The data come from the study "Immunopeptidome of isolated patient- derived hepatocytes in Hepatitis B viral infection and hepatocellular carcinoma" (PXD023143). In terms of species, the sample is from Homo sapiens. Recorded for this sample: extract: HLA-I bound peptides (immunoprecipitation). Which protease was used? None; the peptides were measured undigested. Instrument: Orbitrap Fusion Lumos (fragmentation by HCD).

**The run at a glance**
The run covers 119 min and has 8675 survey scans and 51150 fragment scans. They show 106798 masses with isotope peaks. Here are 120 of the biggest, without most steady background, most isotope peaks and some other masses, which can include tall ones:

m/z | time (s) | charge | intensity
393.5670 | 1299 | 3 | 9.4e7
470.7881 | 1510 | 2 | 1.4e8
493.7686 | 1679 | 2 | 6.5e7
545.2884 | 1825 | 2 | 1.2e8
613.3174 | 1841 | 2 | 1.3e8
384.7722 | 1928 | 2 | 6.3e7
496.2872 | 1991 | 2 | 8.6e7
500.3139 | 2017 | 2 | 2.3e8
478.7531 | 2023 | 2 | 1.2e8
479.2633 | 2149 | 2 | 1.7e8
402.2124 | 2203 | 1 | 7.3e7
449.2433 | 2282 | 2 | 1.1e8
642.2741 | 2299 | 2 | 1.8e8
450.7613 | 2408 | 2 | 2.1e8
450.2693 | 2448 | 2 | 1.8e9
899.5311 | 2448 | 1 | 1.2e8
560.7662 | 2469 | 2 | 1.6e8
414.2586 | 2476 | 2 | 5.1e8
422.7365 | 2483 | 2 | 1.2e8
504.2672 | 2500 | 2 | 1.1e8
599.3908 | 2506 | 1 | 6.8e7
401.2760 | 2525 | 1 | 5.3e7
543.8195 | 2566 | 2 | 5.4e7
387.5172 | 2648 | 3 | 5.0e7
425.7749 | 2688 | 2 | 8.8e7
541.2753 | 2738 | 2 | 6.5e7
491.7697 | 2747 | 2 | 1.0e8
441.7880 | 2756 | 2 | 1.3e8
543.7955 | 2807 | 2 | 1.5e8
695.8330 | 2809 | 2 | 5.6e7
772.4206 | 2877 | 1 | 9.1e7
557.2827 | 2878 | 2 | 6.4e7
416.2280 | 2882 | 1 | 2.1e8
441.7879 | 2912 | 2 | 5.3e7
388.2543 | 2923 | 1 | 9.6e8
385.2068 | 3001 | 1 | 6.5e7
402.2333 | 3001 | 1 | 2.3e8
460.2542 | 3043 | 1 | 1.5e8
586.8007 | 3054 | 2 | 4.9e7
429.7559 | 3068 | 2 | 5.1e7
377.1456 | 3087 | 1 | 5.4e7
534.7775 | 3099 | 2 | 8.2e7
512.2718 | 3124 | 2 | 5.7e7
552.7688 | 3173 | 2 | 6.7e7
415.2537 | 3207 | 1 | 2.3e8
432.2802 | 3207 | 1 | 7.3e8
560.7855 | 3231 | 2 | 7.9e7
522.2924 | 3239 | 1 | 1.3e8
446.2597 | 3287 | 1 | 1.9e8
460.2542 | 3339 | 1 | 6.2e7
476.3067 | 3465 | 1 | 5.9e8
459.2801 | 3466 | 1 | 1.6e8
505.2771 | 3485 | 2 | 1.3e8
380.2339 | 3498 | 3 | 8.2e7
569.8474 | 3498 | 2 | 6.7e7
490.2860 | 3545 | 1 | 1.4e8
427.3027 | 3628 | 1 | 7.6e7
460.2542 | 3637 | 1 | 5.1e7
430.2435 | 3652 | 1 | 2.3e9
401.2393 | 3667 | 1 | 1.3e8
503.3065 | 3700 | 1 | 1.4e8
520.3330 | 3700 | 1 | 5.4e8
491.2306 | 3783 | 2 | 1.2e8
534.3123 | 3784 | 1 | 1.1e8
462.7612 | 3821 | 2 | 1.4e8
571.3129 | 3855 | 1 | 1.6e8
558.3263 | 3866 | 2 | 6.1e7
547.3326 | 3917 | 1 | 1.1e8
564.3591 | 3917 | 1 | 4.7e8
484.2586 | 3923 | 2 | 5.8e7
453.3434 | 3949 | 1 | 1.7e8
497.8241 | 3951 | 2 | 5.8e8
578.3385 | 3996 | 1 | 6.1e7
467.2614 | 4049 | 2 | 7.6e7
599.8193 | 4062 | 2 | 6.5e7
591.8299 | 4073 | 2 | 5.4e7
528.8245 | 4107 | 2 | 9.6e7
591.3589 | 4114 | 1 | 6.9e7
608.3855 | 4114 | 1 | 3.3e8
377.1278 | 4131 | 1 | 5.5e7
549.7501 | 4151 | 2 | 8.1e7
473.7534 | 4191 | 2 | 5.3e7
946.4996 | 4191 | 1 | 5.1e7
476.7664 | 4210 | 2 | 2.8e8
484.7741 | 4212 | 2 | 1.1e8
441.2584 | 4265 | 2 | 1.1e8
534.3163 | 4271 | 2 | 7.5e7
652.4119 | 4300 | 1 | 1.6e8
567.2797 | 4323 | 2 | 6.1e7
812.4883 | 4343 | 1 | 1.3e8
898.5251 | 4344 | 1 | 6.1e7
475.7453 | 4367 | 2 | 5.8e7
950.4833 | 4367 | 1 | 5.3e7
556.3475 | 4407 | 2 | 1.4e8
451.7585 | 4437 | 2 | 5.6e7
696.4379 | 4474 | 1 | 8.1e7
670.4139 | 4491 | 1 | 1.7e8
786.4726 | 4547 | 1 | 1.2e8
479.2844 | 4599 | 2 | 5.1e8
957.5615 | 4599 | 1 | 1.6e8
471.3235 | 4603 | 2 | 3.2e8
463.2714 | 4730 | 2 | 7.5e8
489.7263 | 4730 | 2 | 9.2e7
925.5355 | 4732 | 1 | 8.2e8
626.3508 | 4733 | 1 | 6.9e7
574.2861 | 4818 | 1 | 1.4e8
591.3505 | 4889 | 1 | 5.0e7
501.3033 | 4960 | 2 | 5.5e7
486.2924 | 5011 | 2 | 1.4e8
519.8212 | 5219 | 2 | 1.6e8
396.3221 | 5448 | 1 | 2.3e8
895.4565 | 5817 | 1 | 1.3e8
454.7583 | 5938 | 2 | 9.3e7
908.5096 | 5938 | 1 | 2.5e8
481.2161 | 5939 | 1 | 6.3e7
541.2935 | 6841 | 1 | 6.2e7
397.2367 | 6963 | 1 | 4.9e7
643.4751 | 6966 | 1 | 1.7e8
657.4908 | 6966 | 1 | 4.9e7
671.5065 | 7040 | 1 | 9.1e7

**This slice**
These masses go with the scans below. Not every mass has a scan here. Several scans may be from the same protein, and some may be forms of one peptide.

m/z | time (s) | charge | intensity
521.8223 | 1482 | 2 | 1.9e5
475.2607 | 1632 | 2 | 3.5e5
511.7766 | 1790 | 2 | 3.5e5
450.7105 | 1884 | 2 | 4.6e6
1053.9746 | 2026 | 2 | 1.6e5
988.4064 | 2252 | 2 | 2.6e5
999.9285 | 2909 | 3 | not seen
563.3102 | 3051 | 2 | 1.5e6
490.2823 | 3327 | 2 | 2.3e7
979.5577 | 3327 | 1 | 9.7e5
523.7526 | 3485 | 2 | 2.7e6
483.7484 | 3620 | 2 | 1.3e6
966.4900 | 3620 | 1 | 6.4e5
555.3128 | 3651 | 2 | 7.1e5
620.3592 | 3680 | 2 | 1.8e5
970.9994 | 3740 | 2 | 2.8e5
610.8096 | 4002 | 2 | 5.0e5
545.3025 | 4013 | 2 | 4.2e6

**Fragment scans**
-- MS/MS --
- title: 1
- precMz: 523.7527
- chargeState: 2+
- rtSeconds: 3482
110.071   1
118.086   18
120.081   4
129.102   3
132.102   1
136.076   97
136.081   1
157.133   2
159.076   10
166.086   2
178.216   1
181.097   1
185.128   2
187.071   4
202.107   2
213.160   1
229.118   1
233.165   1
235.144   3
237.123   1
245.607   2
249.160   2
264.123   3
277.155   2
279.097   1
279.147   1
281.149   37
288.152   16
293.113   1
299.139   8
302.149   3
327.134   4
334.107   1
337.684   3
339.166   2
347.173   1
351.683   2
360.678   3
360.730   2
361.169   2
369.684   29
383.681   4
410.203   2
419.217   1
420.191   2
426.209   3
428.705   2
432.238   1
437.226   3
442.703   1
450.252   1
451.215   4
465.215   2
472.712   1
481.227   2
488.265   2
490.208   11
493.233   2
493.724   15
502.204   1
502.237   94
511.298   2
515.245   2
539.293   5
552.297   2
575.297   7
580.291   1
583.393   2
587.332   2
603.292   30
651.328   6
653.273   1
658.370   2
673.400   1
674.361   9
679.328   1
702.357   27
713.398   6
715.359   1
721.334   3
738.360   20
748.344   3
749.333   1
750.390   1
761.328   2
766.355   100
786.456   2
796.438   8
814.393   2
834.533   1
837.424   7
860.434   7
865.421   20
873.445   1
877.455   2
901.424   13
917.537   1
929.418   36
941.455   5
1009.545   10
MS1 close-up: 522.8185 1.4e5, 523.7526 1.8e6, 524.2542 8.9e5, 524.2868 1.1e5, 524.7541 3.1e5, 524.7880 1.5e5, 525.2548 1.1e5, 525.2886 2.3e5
Assignments: 118.086: y1; 281.149: y2; 713.398: y5; 860.434: y6; 187.071: b2; 334.107: b3; 490.208: b4; 245.607: b4(2+); 603.292: b5; 302.149: b5(2+); 766.355: b6; 383.681: b6(2+); 929.418: b7; 465.215: b7(2+); 796.438: y6-CH4SO; 426.209: b4-CH4SO; 539.293: b5-CH4SO; 702.357: b6-CH4SO; 748.344: b6-H2O; 749.333: b6-NH3; 865.421: b7-CH4SO; 159.076: a2; 575.297: a5; 738.360: a6; 901.424: a7; 249.160: int. LY-CO; 277.155: int. LY; 299.139: int. YY-CO; 327.134: int. YY; 488.265: int. AM[Oxidation]RL; 580.291: int. M[Oxidation]RLY; 136.076: imm(Y)
Putative IDs:
1. DAM[Oxidation]RLYYV | secure, 99%

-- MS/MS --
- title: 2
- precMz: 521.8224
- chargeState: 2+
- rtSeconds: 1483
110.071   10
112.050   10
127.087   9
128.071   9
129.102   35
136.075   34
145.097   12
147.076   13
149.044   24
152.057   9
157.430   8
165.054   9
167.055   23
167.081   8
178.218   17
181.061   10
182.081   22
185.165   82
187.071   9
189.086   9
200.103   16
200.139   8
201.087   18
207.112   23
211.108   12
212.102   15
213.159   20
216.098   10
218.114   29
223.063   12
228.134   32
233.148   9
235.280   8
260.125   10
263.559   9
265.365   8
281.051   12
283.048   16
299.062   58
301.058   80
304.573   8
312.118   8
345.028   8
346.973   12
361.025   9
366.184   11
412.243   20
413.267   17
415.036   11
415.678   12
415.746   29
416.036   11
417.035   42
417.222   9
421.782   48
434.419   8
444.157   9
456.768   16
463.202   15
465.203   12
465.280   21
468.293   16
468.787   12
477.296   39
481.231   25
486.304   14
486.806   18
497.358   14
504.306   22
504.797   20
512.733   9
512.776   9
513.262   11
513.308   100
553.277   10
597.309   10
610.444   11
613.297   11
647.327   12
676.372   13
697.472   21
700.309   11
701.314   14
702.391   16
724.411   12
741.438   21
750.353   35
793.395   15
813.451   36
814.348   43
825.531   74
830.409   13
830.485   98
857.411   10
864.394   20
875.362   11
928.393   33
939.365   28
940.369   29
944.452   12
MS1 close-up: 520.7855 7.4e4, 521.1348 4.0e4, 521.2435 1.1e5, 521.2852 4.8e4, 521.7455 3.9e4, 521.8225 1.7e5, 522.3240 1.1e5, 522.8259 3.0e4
Assignments: 218.114: y2; 702.391: y6; 830.485: y7; 415.746: y7(2+); 465.280: y8(2+); 213.159: b2; 497.358: b4; 610.444: b5; 697.472: b6; 825.531: b7; 413.267: b7(2+); 477.296: b8(2+); 200.103: y2-H2O; 201.087: y2-NH3; 813.451: y7-NH3; 456.768: y8-NH3(2+); 468.293: b8-H2O(2+); 468.787: b8-NH3(2+); 185.165: a2; 513.308: parent-NH3(2+)
Putative IDs:
1. LVKRISQQA | secure, 99%

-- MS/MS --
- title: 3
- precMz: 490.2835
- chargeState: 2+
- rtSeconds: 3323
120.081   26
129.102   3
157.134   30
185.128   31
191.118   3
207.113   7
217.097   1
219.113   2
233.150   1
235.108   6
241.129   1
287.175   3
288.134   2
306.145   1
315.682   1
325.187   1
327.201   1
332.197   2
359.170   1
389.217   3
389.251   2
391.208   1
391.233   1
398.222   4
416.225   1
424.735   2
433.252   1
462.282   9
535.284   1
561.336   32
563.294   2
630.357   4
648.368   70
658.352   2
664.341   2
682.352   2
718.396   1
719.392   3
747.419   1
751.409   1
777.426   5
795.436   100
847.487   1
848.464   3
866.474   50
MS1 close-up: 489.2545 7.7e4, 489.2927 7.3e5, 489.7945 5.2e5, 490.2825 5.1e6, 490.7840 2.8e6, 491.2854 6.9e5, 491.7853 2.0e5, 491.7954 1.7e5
Assignments: 233.150: y2; 389.251: y3; 561.336: y5; 648.368: y6; 795.436: y7; 398.222: y7(2+); 866.474: y8; 185.128: b2; 332.197: b3; 747.419: b7; 848.464: b8; 424.735: b8(2+); 630.357: y6-H2O; 315.682: y6-H2O(2+); 777.426: y7-H2O; 389.217: y7-H2O(2+); 416.225: b8-NH3(2+); 157.134: a2; 191.118: int. AF-CO; 207.113: int. FS-CO; 217.097: int. FS-H2O; 219.113: int. AF; 235.108: int. FS; 288.134: int. AFS-H2O; 306.145: int. AFS; 120.081: imm(F)
Putative IDs:
1. IAFSATRTI | secure, 99%

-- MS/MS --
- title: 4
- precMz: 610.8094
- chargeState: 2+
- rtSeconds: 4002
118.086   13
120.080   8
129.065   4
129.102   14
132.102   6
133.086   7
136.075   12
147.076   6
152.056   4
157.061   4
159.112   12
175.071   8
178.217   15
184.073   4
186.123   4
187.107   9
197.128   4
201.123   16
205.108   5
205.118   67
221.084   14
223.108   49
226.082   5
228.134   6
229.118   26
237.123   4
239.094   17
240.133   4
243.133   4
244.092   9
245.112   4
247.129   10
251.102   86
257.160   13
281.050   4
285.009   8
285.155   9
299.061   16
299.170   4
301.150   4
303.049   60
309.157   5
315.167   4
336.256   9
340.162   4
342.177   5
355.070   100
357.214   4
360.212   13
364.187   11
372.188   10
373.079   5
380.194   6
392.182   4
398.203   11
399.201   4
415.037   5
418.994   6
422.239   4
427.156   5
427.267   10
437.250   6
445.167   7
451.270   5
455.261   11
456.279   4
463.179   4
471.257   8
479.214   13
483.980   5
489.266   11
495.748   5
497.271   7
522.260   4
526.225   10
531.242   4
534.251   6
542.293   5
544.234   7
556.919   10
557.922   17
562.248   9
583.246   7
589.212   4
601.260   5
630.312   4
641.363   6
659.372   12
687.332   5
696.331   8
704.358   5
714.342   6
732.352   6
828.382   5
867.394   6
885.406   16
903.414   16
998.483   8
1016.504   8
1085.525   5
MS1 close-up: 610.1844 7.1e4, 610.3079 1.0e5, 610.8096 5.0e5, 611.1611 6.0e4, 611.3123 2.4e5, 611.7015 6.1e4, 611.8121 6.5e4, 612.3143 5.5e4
Assignments: no ion series assigned
Putative IDs: unidentified

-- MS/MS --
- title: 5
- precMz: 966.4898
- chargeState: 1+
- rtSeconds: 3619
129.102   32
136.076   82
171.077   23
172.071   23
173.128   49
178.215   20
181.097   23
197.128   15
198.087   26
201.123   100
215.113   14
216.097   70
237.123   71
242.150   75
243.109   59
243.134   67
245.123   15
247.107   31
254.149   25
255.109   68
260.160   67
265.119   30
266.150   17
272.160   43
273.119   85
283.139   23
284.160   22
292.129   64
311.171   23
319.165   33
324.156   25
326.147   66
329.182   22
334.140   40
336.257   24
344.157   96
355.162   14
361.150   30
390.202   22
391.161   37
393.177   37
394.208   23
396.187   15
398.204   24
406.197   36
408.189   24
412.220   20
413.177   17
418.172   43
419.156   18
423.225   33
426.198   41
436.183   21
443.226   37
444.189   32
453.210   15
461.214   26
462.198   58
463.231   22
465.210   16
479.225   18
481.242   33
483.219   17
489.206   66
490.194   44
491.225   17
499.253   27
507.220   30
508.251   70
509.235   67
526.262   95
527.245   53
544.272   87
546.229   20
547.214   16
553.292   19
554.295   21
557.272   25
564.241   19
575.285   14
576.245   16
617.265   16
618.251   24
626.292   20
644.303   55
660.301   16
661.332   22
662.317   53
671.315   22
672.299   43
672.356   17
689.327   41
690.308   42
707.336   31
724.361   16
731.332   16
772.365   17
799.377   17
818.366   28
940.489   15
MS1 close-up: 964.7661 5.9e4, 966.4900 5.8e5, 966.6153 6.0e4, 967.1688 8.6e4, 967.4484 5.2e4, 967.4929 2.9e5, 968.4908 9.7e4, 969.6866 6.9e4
Assignments: 260.160: y2; 423.225: y3; 201.123: b2; 272.160: b3; 329.182: b4; 443.226: b5; 544.272: b6; 707.336: b7; 242.150: y2-H2O; 311.171: b4-H2O; 426.198: b5-NH3; 526.262: b6-H2O; 527.245: b6-NH3; 689.327: b7-H2O; 690.308: b7-NH3; 818.366: b8-NH3; 173.128: a2; 243.109: int. AGN; 255.109: int. GNT-H2O; 273.119: int. GNT; 344.157: int. AGNT; 393.177: int. TYQ; 436.183: int. GNTY; 507.220: int. NTYQ; 136.076: imm(Y)
Putative IDs:
1. SLAGNTYQL | secure, 99%

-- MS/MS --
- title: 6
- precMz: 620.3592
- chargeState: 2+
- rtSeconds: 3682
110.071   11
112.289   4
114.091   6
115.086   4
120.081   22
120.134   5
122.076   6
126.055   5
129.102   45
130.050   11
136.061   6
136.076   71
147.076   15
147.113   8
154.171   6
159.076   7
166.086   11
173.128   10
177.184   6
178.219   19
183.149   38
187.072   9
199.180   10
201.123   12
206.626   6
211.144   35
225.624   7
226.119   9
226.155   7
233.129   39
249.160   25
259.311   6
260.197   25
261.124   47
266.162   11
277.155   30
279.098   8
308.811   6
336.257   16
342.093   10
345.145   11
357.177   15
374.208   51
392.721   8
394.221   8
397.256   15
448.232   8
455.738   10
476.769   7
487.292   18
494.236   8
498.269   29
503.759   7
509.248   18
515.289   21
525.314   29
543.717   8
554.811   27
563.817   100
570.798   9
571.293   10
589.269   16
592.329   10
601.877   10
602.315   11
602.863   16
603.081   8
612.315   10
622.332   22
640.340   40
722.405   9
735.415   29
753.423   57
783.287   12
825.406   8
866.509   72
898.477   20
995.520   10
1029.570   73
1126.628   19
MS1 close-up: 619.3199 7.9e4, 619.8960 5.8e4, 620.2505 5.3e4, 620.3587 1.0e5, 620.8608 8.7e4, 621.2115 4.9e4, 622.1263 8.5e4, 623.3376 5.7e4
Assignments: 260.197: y2; 397.256: y3; 525.314: y5; 640.340: y6; 753.423: y7; 866.509: y8; 1029.570: y9; 515.289: y9(2+); 1126.628: y10; 563.817: y10(2+); 211.144: b2; 374.208: b3; 487.292: b4; 554.811: b10(2+); 114.091: y1-H2O; 622.332: y6-H2O; 735.415: y7-H2O; 183.149: a2; 233.129: int. PY-CO; 249.160: int. YL-CO; 261.124: int. PY; 266.162: int. HK; 277.155: int. YL; 357.177: int. IDGA; 394.221: int. GAHK; 602.315: int. PYLID; 110.071: imm(H); 136.076: imm(Y)
Putative IDs:
1. LPYLIDGAHKI | secure, 99%

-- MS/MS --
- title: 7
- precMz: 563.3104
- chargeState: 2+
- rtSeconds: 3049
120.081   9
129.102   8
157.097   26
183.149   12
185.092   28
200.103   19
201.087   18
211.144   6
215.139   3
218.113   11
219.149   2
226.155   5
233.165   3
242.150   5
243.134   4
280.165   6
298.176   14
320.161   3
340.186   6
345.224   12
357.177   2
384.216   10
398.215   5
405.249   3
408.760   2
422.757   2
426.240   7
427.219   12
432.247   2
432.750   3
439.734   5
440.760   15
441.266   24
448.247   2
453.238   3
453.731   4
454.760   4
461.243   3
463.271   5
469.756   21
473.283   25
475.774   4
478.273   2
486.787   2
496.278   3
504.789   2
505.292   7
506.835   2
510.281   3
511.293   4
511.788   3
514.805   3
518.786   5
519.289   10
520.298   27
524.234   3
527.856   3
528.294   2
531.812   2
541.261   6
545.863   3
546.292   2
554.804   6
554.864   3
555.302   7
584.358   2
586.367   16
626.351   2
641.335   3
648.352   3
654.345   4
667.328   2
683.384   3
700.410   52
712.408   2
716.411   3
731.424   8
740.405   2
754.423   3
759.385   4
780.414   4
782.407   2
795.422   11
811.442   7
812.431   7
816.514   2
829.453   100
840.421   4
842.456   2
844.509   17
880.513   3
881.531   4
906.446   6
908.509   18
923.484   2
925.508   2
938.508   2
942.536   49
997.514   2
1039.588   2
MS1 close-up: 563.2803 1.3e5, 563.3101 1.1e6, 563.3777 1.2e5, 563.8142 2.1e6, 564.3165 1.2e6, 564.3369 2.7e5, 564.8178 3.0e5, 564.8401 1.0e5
Assignments: 218.113: y2; 997.514: y8; 226.155: b2; 648.352: b5; 795.422: b6; 398.215: b6(2+); 908.509: b7; 454.760: b7(2+); 518.786: b8(2+); 200.103: y2-H2O; 201.087: y2-NH3; 461.243: y4-NH3; 584.358: b5-CH4SO; 731.424: b6-CH4SO; 844.509: b7-CH4SO; 880.513: a7; 554.804: parent-NH3(2+); 120.081: imm(F); 555.302: parent-NH3(2+) isotope
Putative IDs:
1. KPKM[Oxidation]FFIQA | probable, 90%
Apparently also in the isolation window: SPIENIQRVA, 2+, precursor 563.82. Ions: 185.092: b2; 298.176: b3; 345.224: y3; 427.219: b4; 473.283: y4; 541.261: b5; 586.367: y5; 654.345: b6; 700.410: y6; 782.407: b7; 829.453: y7; 938.508: b8; 942.536: y8; 1039.588: y9

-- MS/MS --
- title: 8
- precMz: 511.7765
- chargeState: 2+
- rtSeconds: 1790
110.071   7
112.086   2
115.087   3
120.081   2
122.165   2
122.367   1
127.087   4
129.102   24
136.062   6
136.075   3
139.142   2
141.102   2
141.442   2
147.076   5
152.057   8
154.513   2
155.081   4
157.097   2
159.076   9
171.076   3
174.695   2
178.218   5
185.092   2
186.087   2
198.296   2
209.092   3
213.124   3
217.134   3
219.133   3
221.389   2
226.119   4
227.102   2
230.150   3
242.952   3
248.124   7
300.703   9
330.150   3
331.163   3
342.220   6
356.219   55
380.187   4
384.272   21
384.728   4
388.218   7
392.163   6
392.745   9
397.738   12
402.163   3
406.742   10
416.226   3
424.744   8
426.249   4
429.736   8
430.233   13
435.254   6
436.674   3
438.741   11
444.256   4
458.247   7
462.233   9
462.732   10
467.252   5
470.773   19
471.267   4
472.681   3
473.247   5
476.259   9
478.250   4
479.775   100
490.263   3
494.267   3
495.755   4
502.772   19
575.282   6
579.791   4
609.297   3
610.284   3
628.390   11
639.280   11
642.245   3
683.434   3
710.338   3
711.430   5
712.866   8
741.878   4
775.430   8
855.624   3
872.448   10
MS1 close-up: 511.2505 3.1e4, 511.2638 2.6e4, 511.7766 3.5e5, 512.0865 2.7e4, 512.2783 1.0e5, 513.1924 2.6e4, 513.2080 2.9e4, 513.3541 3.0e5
Assignments: 147.076: y2; 248.124: y3; 639.280: y6; 384.272: b3; 628.390: b5; 775.430: b6; 388.218: b6(2+); 438.741: b7(2+); 467.252: b8(2+); 331.163: y4-CH4SO; 575.282: y6-CH4SO; 711.430: b6-CH4SO; 429.736: b7-H2O(2+); 430.233: b7-NH3(2+); 458.247: b8-H2O(2+); 479.775: parent-CH4SO(2+); 502.772: parent-H2O(2+); 392.163: int. PFM[Oxidation]; 112.086: imm(R-NH3); 120.081: imm(F)
Putative IDs:
1. RVKPFM[Oxidation]TGA | favoured, 80%

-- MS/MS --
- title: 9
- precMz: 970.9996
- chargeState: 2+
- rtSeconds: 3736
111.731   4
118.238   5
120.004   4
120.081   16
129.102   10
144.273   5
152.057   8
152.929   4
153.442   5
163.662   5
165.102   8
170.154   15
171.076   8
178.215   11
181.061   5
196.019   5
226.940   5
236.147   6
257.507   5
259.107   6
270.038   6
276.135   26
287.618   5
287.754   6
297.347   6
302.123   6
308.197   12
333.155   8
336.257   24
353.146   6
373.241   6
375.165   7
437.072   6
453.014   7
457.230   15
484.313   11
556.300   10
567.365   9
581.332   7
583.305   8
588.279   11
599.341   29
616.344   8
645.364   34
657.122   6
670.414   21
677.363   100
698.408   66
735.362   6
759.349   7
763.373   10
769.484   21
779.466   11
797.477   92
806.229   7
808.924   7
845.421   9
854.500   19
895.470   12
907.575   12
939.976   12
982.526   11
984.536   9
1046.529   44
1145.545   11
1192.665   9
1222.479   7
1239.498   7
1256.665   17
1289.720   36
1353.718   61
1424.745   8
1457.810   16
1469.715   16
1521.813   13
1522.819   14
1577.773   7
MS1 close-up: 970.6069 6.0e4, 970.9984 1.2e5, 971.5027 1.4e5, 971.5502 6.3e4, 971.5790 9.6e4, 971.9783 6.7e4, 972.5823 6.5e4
Assignments: 616.344: y6; 763.373: y7; 1046.529: y10; 1256.665: y12; 1353.718: y13; 677.363: y13(2+); 1424.745: y14; 1521.813: y15; 276.135: b2; 333.155: b3; 588.279: b6; 895.470: b9; 845.421: y8-NH3; 982.526: y10-CH4SO; 1192.665: y12-CH4SO; 1289.720: y13-CH4SO; 645.364: y13-CH4SO(2+); 1457.810: y15-CH4SO; 259.107: b2-NH3; 308.197: int. PPL; 120.081: imm(F); 1522.819: y15 isotope
Putative IDs:
1. FQGSPAPPLPSVM[Oxidation]SPSRVA | secure, 99%

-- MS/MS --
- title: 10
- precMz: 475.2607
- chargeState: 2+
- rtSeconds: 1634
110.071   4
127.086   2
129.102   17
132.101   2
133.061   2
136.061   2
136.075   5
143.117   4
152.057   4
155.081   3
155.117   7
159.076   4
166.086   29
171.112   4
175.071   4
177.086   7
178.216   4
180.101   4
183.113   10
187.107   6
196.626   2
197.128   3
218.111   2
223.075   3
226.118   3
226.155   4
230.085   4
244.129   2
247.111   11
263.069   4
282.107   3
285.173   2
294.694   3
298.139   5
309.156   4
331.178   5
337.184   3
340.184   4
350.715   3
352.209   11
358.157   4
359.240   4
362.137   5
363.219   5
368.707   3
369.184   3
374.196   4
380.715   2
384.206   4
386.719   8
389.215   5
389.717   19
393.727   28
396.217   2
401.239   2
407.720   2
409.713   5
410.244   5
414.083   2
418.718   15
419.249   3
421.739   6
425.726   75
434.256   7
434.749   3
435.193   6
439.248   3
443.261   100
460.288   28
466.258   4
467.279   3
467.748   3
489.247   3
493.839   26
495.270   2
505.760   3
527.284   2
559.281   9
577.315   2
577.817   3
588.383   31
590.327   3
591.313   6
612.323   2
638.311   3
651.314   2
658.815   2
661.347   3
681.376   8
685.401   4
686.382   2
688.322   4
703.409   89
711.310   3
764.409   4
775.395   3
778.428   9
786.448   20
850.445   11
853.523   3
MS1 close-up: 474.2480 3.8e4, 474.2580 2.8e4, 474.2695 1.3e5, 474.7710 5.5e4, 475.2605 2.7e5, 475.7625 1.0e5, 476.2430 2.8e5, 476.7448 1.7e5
Assignments: 132.101: y1; 359.240: y3; 460.288: y4; 588.383: y5; 294.694: y5(2+); 703.409: y6; 352.209: y6(2+); 850.445: y7; 425.726: y7(2+); 247.111: b2; 362.137: b3; 374.196: b6(2+); 409.713: b7(2+); 443.261: y4-NH3; 685.401: y6-H2O; 686.382: y6-NH3; 786.448: y7-CH4SO; 393.727: y7-CH4SO(2+); 183.113: b2-CH4SO; 298.139: b3-CH4SO; 527.284: b5-CH4SO; 466.258: parent-H2O(2+); 244.129: int. DK; 263.069: int. M[Oxidation]D
Putative IDs:
1. VM[Oxidation]DKTRAL | secure, 99%

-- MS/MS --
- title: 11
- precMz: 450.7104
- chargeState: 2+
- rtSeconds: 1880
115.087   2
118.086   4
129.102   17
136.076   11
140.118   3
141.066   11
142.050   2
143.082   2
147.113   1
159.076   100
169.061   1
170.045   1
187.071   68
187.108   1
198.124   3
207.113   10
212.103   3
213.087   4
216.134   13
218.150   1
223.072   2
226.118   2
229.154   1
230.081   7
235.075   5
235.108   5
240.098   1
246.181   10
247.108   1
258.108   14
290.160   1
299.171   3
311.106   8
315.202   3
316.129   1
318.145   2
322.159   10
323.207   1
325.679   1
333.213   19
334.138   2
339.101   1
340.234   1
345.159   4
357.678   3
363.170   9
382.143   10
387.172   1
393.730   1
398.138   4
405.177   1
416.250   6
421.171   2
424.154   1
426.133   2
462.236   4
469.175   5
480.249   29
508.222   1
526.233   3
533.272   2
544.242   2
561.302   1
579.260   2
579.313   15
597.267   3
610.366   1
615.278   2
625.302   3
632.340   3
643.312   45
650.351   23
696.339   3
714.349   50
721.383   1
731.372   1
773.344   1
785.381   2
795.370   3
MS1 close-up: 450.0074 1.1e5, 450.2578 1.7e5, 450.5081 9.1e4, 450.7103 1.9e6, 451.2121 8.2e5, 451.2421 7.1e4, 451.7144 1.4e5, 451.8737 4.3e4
Assignments: 118.086: y1; 246.181: y2; 333.213: y3; 480.249: y4; 643.312: y5; 322.159: y5(2+); 714.349: y6; 357.678: y6(2+); 785.381: y7; 187.071: b2; 258.108: b3; 421.171: b4; 229.154: y2-NH3; 315.202: y3-H2O; 416.250: y4-CH4SO; 462.236: y4-H2O; 579.313: y5-CH4SO; 625.302: y5-H2O; 290.160: y5-CH4SO(2+); 650.351: y6-CH4SO; 696.339: y6-H2O; 325.679: y6-CH4SO(2+); 721.383: y7-CH4SO; 169.061: b2-H2O; 240.098: b3-H2O; 159.076: a2; 115.087: int. AA-CO; 143.082: int. AA; 198.124: int. SK-H2O; 207.113: int. AY-CO; 216.134: int. SK; 235.075: int. M[Oxidation]S; 235.108: int. AY; 311.106: int. YM[Oxidation]; 345.159: int. M[Oxidation]SK-H2O; 363.170: int. M[Oxidation]SK; 382.143: int. AYM[Oxidation]; 398.138: int. YM[Oxidation]S; 469.175: int. AYM[Oxidation]S; 526.233: int. YM[Oxidation]SK; 136.076: imm(Y)
Putative IDs:
1. DAAYM[Oxidation]SKV | secure, 99%

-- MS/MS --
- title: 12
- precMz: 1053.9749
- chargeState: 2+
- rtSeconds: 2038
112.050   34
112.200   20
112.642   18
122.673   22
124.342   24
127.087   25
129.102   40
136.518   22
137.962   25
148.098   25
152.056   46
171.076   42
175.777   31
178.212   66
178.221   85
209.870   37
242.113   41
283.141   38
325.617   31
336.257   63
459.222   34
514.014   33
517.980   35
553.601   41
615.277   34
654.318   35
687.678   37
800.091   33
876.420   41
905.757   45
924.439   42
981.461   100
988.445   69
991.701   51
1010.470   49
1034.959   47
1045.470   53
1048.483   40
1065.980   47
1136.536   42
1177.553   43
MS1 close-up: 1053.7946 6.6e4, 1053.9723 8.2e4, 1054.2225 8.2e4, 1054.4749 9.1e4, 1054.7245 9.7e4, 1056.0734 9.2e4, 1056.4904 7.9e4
Assignments: no ion series assigned
Putative IDs: no peptide assigned

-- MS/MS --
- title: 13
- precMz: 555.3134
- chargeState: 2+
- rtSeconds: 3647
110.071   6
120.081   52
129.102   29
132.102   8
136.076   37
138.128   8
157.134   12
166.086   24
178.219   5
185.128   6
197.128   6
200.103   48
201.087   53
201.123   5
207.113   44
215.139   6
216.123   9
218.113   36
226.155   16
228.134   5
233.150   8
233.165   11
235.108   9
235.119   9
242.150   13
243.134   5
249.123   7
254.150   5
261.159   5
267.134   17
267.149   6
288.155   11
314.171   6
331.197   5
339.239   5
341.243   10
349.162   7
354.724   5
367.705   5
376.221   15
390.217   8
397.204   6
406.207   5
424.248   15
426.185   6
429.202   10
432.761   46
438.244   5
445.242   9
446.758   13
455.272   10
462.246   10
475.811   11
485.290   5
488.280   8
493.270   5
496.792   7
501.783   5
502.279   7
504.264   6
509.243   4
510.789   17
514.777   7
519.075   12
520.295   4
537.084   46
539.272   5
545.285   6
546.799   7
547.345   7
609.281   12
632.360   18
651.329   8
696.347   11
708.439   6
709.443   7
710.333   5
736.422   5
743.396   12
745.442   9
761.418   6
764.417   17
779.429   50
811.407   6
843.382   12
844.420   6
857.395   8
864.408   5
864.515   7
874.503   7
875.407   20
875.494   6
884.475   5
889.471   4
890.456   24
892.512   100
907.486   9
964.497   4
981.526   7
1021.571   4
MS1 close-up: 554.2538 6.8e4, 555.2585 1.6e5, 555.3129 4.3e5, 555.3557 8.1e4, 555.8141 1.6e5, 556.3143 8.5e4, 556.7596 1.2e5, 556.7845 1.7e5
Compared with scan 7, the neutral mass is about 15.99 Da lighter. The peaks in common include scan 7's b2 and y2. Shifted by that mass, divided by the ion's charge: that scan's b5 to 632.360, b6 to 779.429, b6(2+) to 390.217, b7 to 892.512, b7(2+) to 446.758.
Assignments: 218.113: y2; 331.197: y3; 884.475: y7; 981.526: y8; 226.155: b2; 485.290: b4; 632.360: b5; 779.429: b6; 390.217: b6(2+); 892.512: b7; 446.758: b7(2+); 510.789: b8(2+); 200.103: y2-H2O; 201.087: y2-NH3; 314.171: y3-NH3; 964.497: y8-NH3; 761.418: b6-H2O; 874.503: b7-H2O; 875.494: b7-NH3; 438.244: b7-NH3(2+); 501.783: b8-H2O(2+); 502.279: b8-NH3(2+); 864.515: a7; 546.799: parent-NH3(2+); 426.185: int. MFF; 504.264: int. PKMF; 539.272: int. MFFI; 651.329: int. PKMFF; 764.417: int. PKMFFI; 120.081: imm(F)
Putative IDs:
1. KPKMFFIQA | secure, 99%

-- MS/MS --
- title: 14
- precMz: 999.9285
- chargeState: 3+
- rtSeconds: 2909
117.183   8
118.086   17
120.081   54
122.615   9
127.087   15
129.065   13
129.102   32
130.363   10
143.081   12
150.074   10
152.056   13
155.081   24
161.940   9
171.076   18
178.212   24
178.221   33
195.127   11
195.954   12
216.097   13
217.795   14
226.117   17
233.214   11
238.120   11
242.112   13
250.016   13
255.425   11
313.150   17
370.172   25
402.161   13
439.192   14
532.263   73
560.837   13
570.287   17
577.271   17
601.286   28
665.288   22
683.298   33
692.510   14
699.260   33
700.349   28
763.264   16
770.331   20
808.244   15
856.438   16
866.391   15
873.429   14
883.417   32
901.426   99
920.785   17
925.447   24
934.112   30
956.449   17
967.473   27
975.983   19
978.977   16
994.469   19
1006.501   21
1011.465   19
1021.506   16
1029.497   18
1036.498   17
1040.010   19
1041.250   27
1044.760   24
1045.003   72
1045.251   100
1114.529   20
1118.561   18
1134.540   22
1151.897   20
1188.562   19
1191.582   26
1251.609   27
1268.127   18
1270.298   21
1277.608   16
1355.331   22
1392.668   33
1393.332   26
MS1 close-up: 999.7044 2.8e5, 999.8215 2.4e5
Assignments: no ion series assigned
Putative IDs: not identified

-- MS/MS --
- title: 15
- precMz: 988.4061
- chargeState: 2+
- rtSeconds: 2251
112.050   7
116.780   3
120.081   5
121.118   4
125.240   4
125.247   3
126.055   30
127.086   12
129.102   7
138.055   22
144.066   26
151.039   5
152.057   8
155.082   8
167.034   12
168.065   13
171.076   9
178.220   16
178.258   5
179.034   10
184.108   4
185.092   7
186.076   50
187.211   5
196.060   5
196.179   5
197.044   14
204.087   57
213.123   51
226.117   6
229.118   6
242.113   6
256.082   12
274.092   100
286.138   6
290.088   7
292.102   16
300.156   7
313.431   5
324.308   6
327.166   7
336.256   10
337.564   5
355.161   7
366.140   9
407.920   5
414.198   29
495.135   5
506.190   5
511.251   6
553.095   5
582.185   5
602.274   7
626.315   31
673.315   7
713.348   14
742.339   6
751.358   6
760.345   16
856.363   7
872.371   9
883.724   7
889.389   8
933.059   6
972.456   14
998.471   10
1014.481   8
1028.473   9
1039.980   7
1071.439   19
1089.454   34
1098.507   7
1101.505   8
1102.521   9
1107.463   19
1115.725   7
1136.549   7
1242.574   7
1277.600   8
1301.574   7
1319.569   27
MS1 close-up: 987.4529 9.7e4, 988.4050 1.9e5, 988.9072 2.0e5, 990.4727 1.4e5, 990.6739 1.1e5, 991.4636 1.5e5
Assignments: no ion series assigned
Putative IDs: no confident match

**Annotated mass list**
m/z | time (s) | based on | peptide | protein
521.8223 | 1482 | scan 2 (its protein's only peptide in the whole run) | LVKRISQQA | MPI (rests on one peptide)
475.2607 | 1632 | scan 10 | VM[Oxidation]DKTRAL | CASP1 (or a close relative)
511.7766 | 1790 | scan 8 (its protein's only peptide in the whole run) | RVKPFM[Oxidation]TGA (uncertain) | TPT1 (or a close relative), if the peptide is right (rests on one peptide)
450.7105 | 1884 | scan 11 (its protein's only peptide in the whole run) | DAAYM[Oxidation]SKV | KRT7 (or a close relative) (rests on one peptide)
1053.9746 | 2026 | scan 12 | unlabelled | -
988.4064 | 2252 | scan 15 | unlabelled | -
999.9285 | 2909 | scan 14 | unlabelled | -
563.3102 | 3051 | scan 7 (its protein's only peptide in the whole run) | KPKM[Oxidation]FFIQA | CASP2 (rests on one peptide)
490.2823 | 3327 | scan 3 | IAFSATRTI | C1QB
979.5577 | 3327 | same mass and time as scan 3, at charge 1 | IAFSATRTI | C1QB
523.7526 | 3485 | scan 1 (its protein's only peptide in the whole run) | DAM[Oxidation]RLYYV | POLR2I (rests on one peptide)
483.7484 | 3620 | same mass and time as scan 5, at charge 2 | SLAGNTYQL | APOL1
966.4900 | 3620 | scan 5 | SLAGNTYQL | APOL1
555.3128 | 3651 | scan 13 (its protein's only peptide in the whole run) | KPKMFFIQA | CASP2 (rests on one peptide)
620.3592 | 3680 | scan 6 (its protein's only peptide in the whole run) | LPYLIDGAHKI | GSTM5 (or a close relative) (rests on one peptide)
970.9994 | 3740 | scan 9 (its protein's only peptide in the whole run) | FQGSPAPPLPSVM[Oxidation]SPSRVA | ARFIP1 (rests on one peptide)
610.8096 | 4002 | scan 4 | unlabelled | -
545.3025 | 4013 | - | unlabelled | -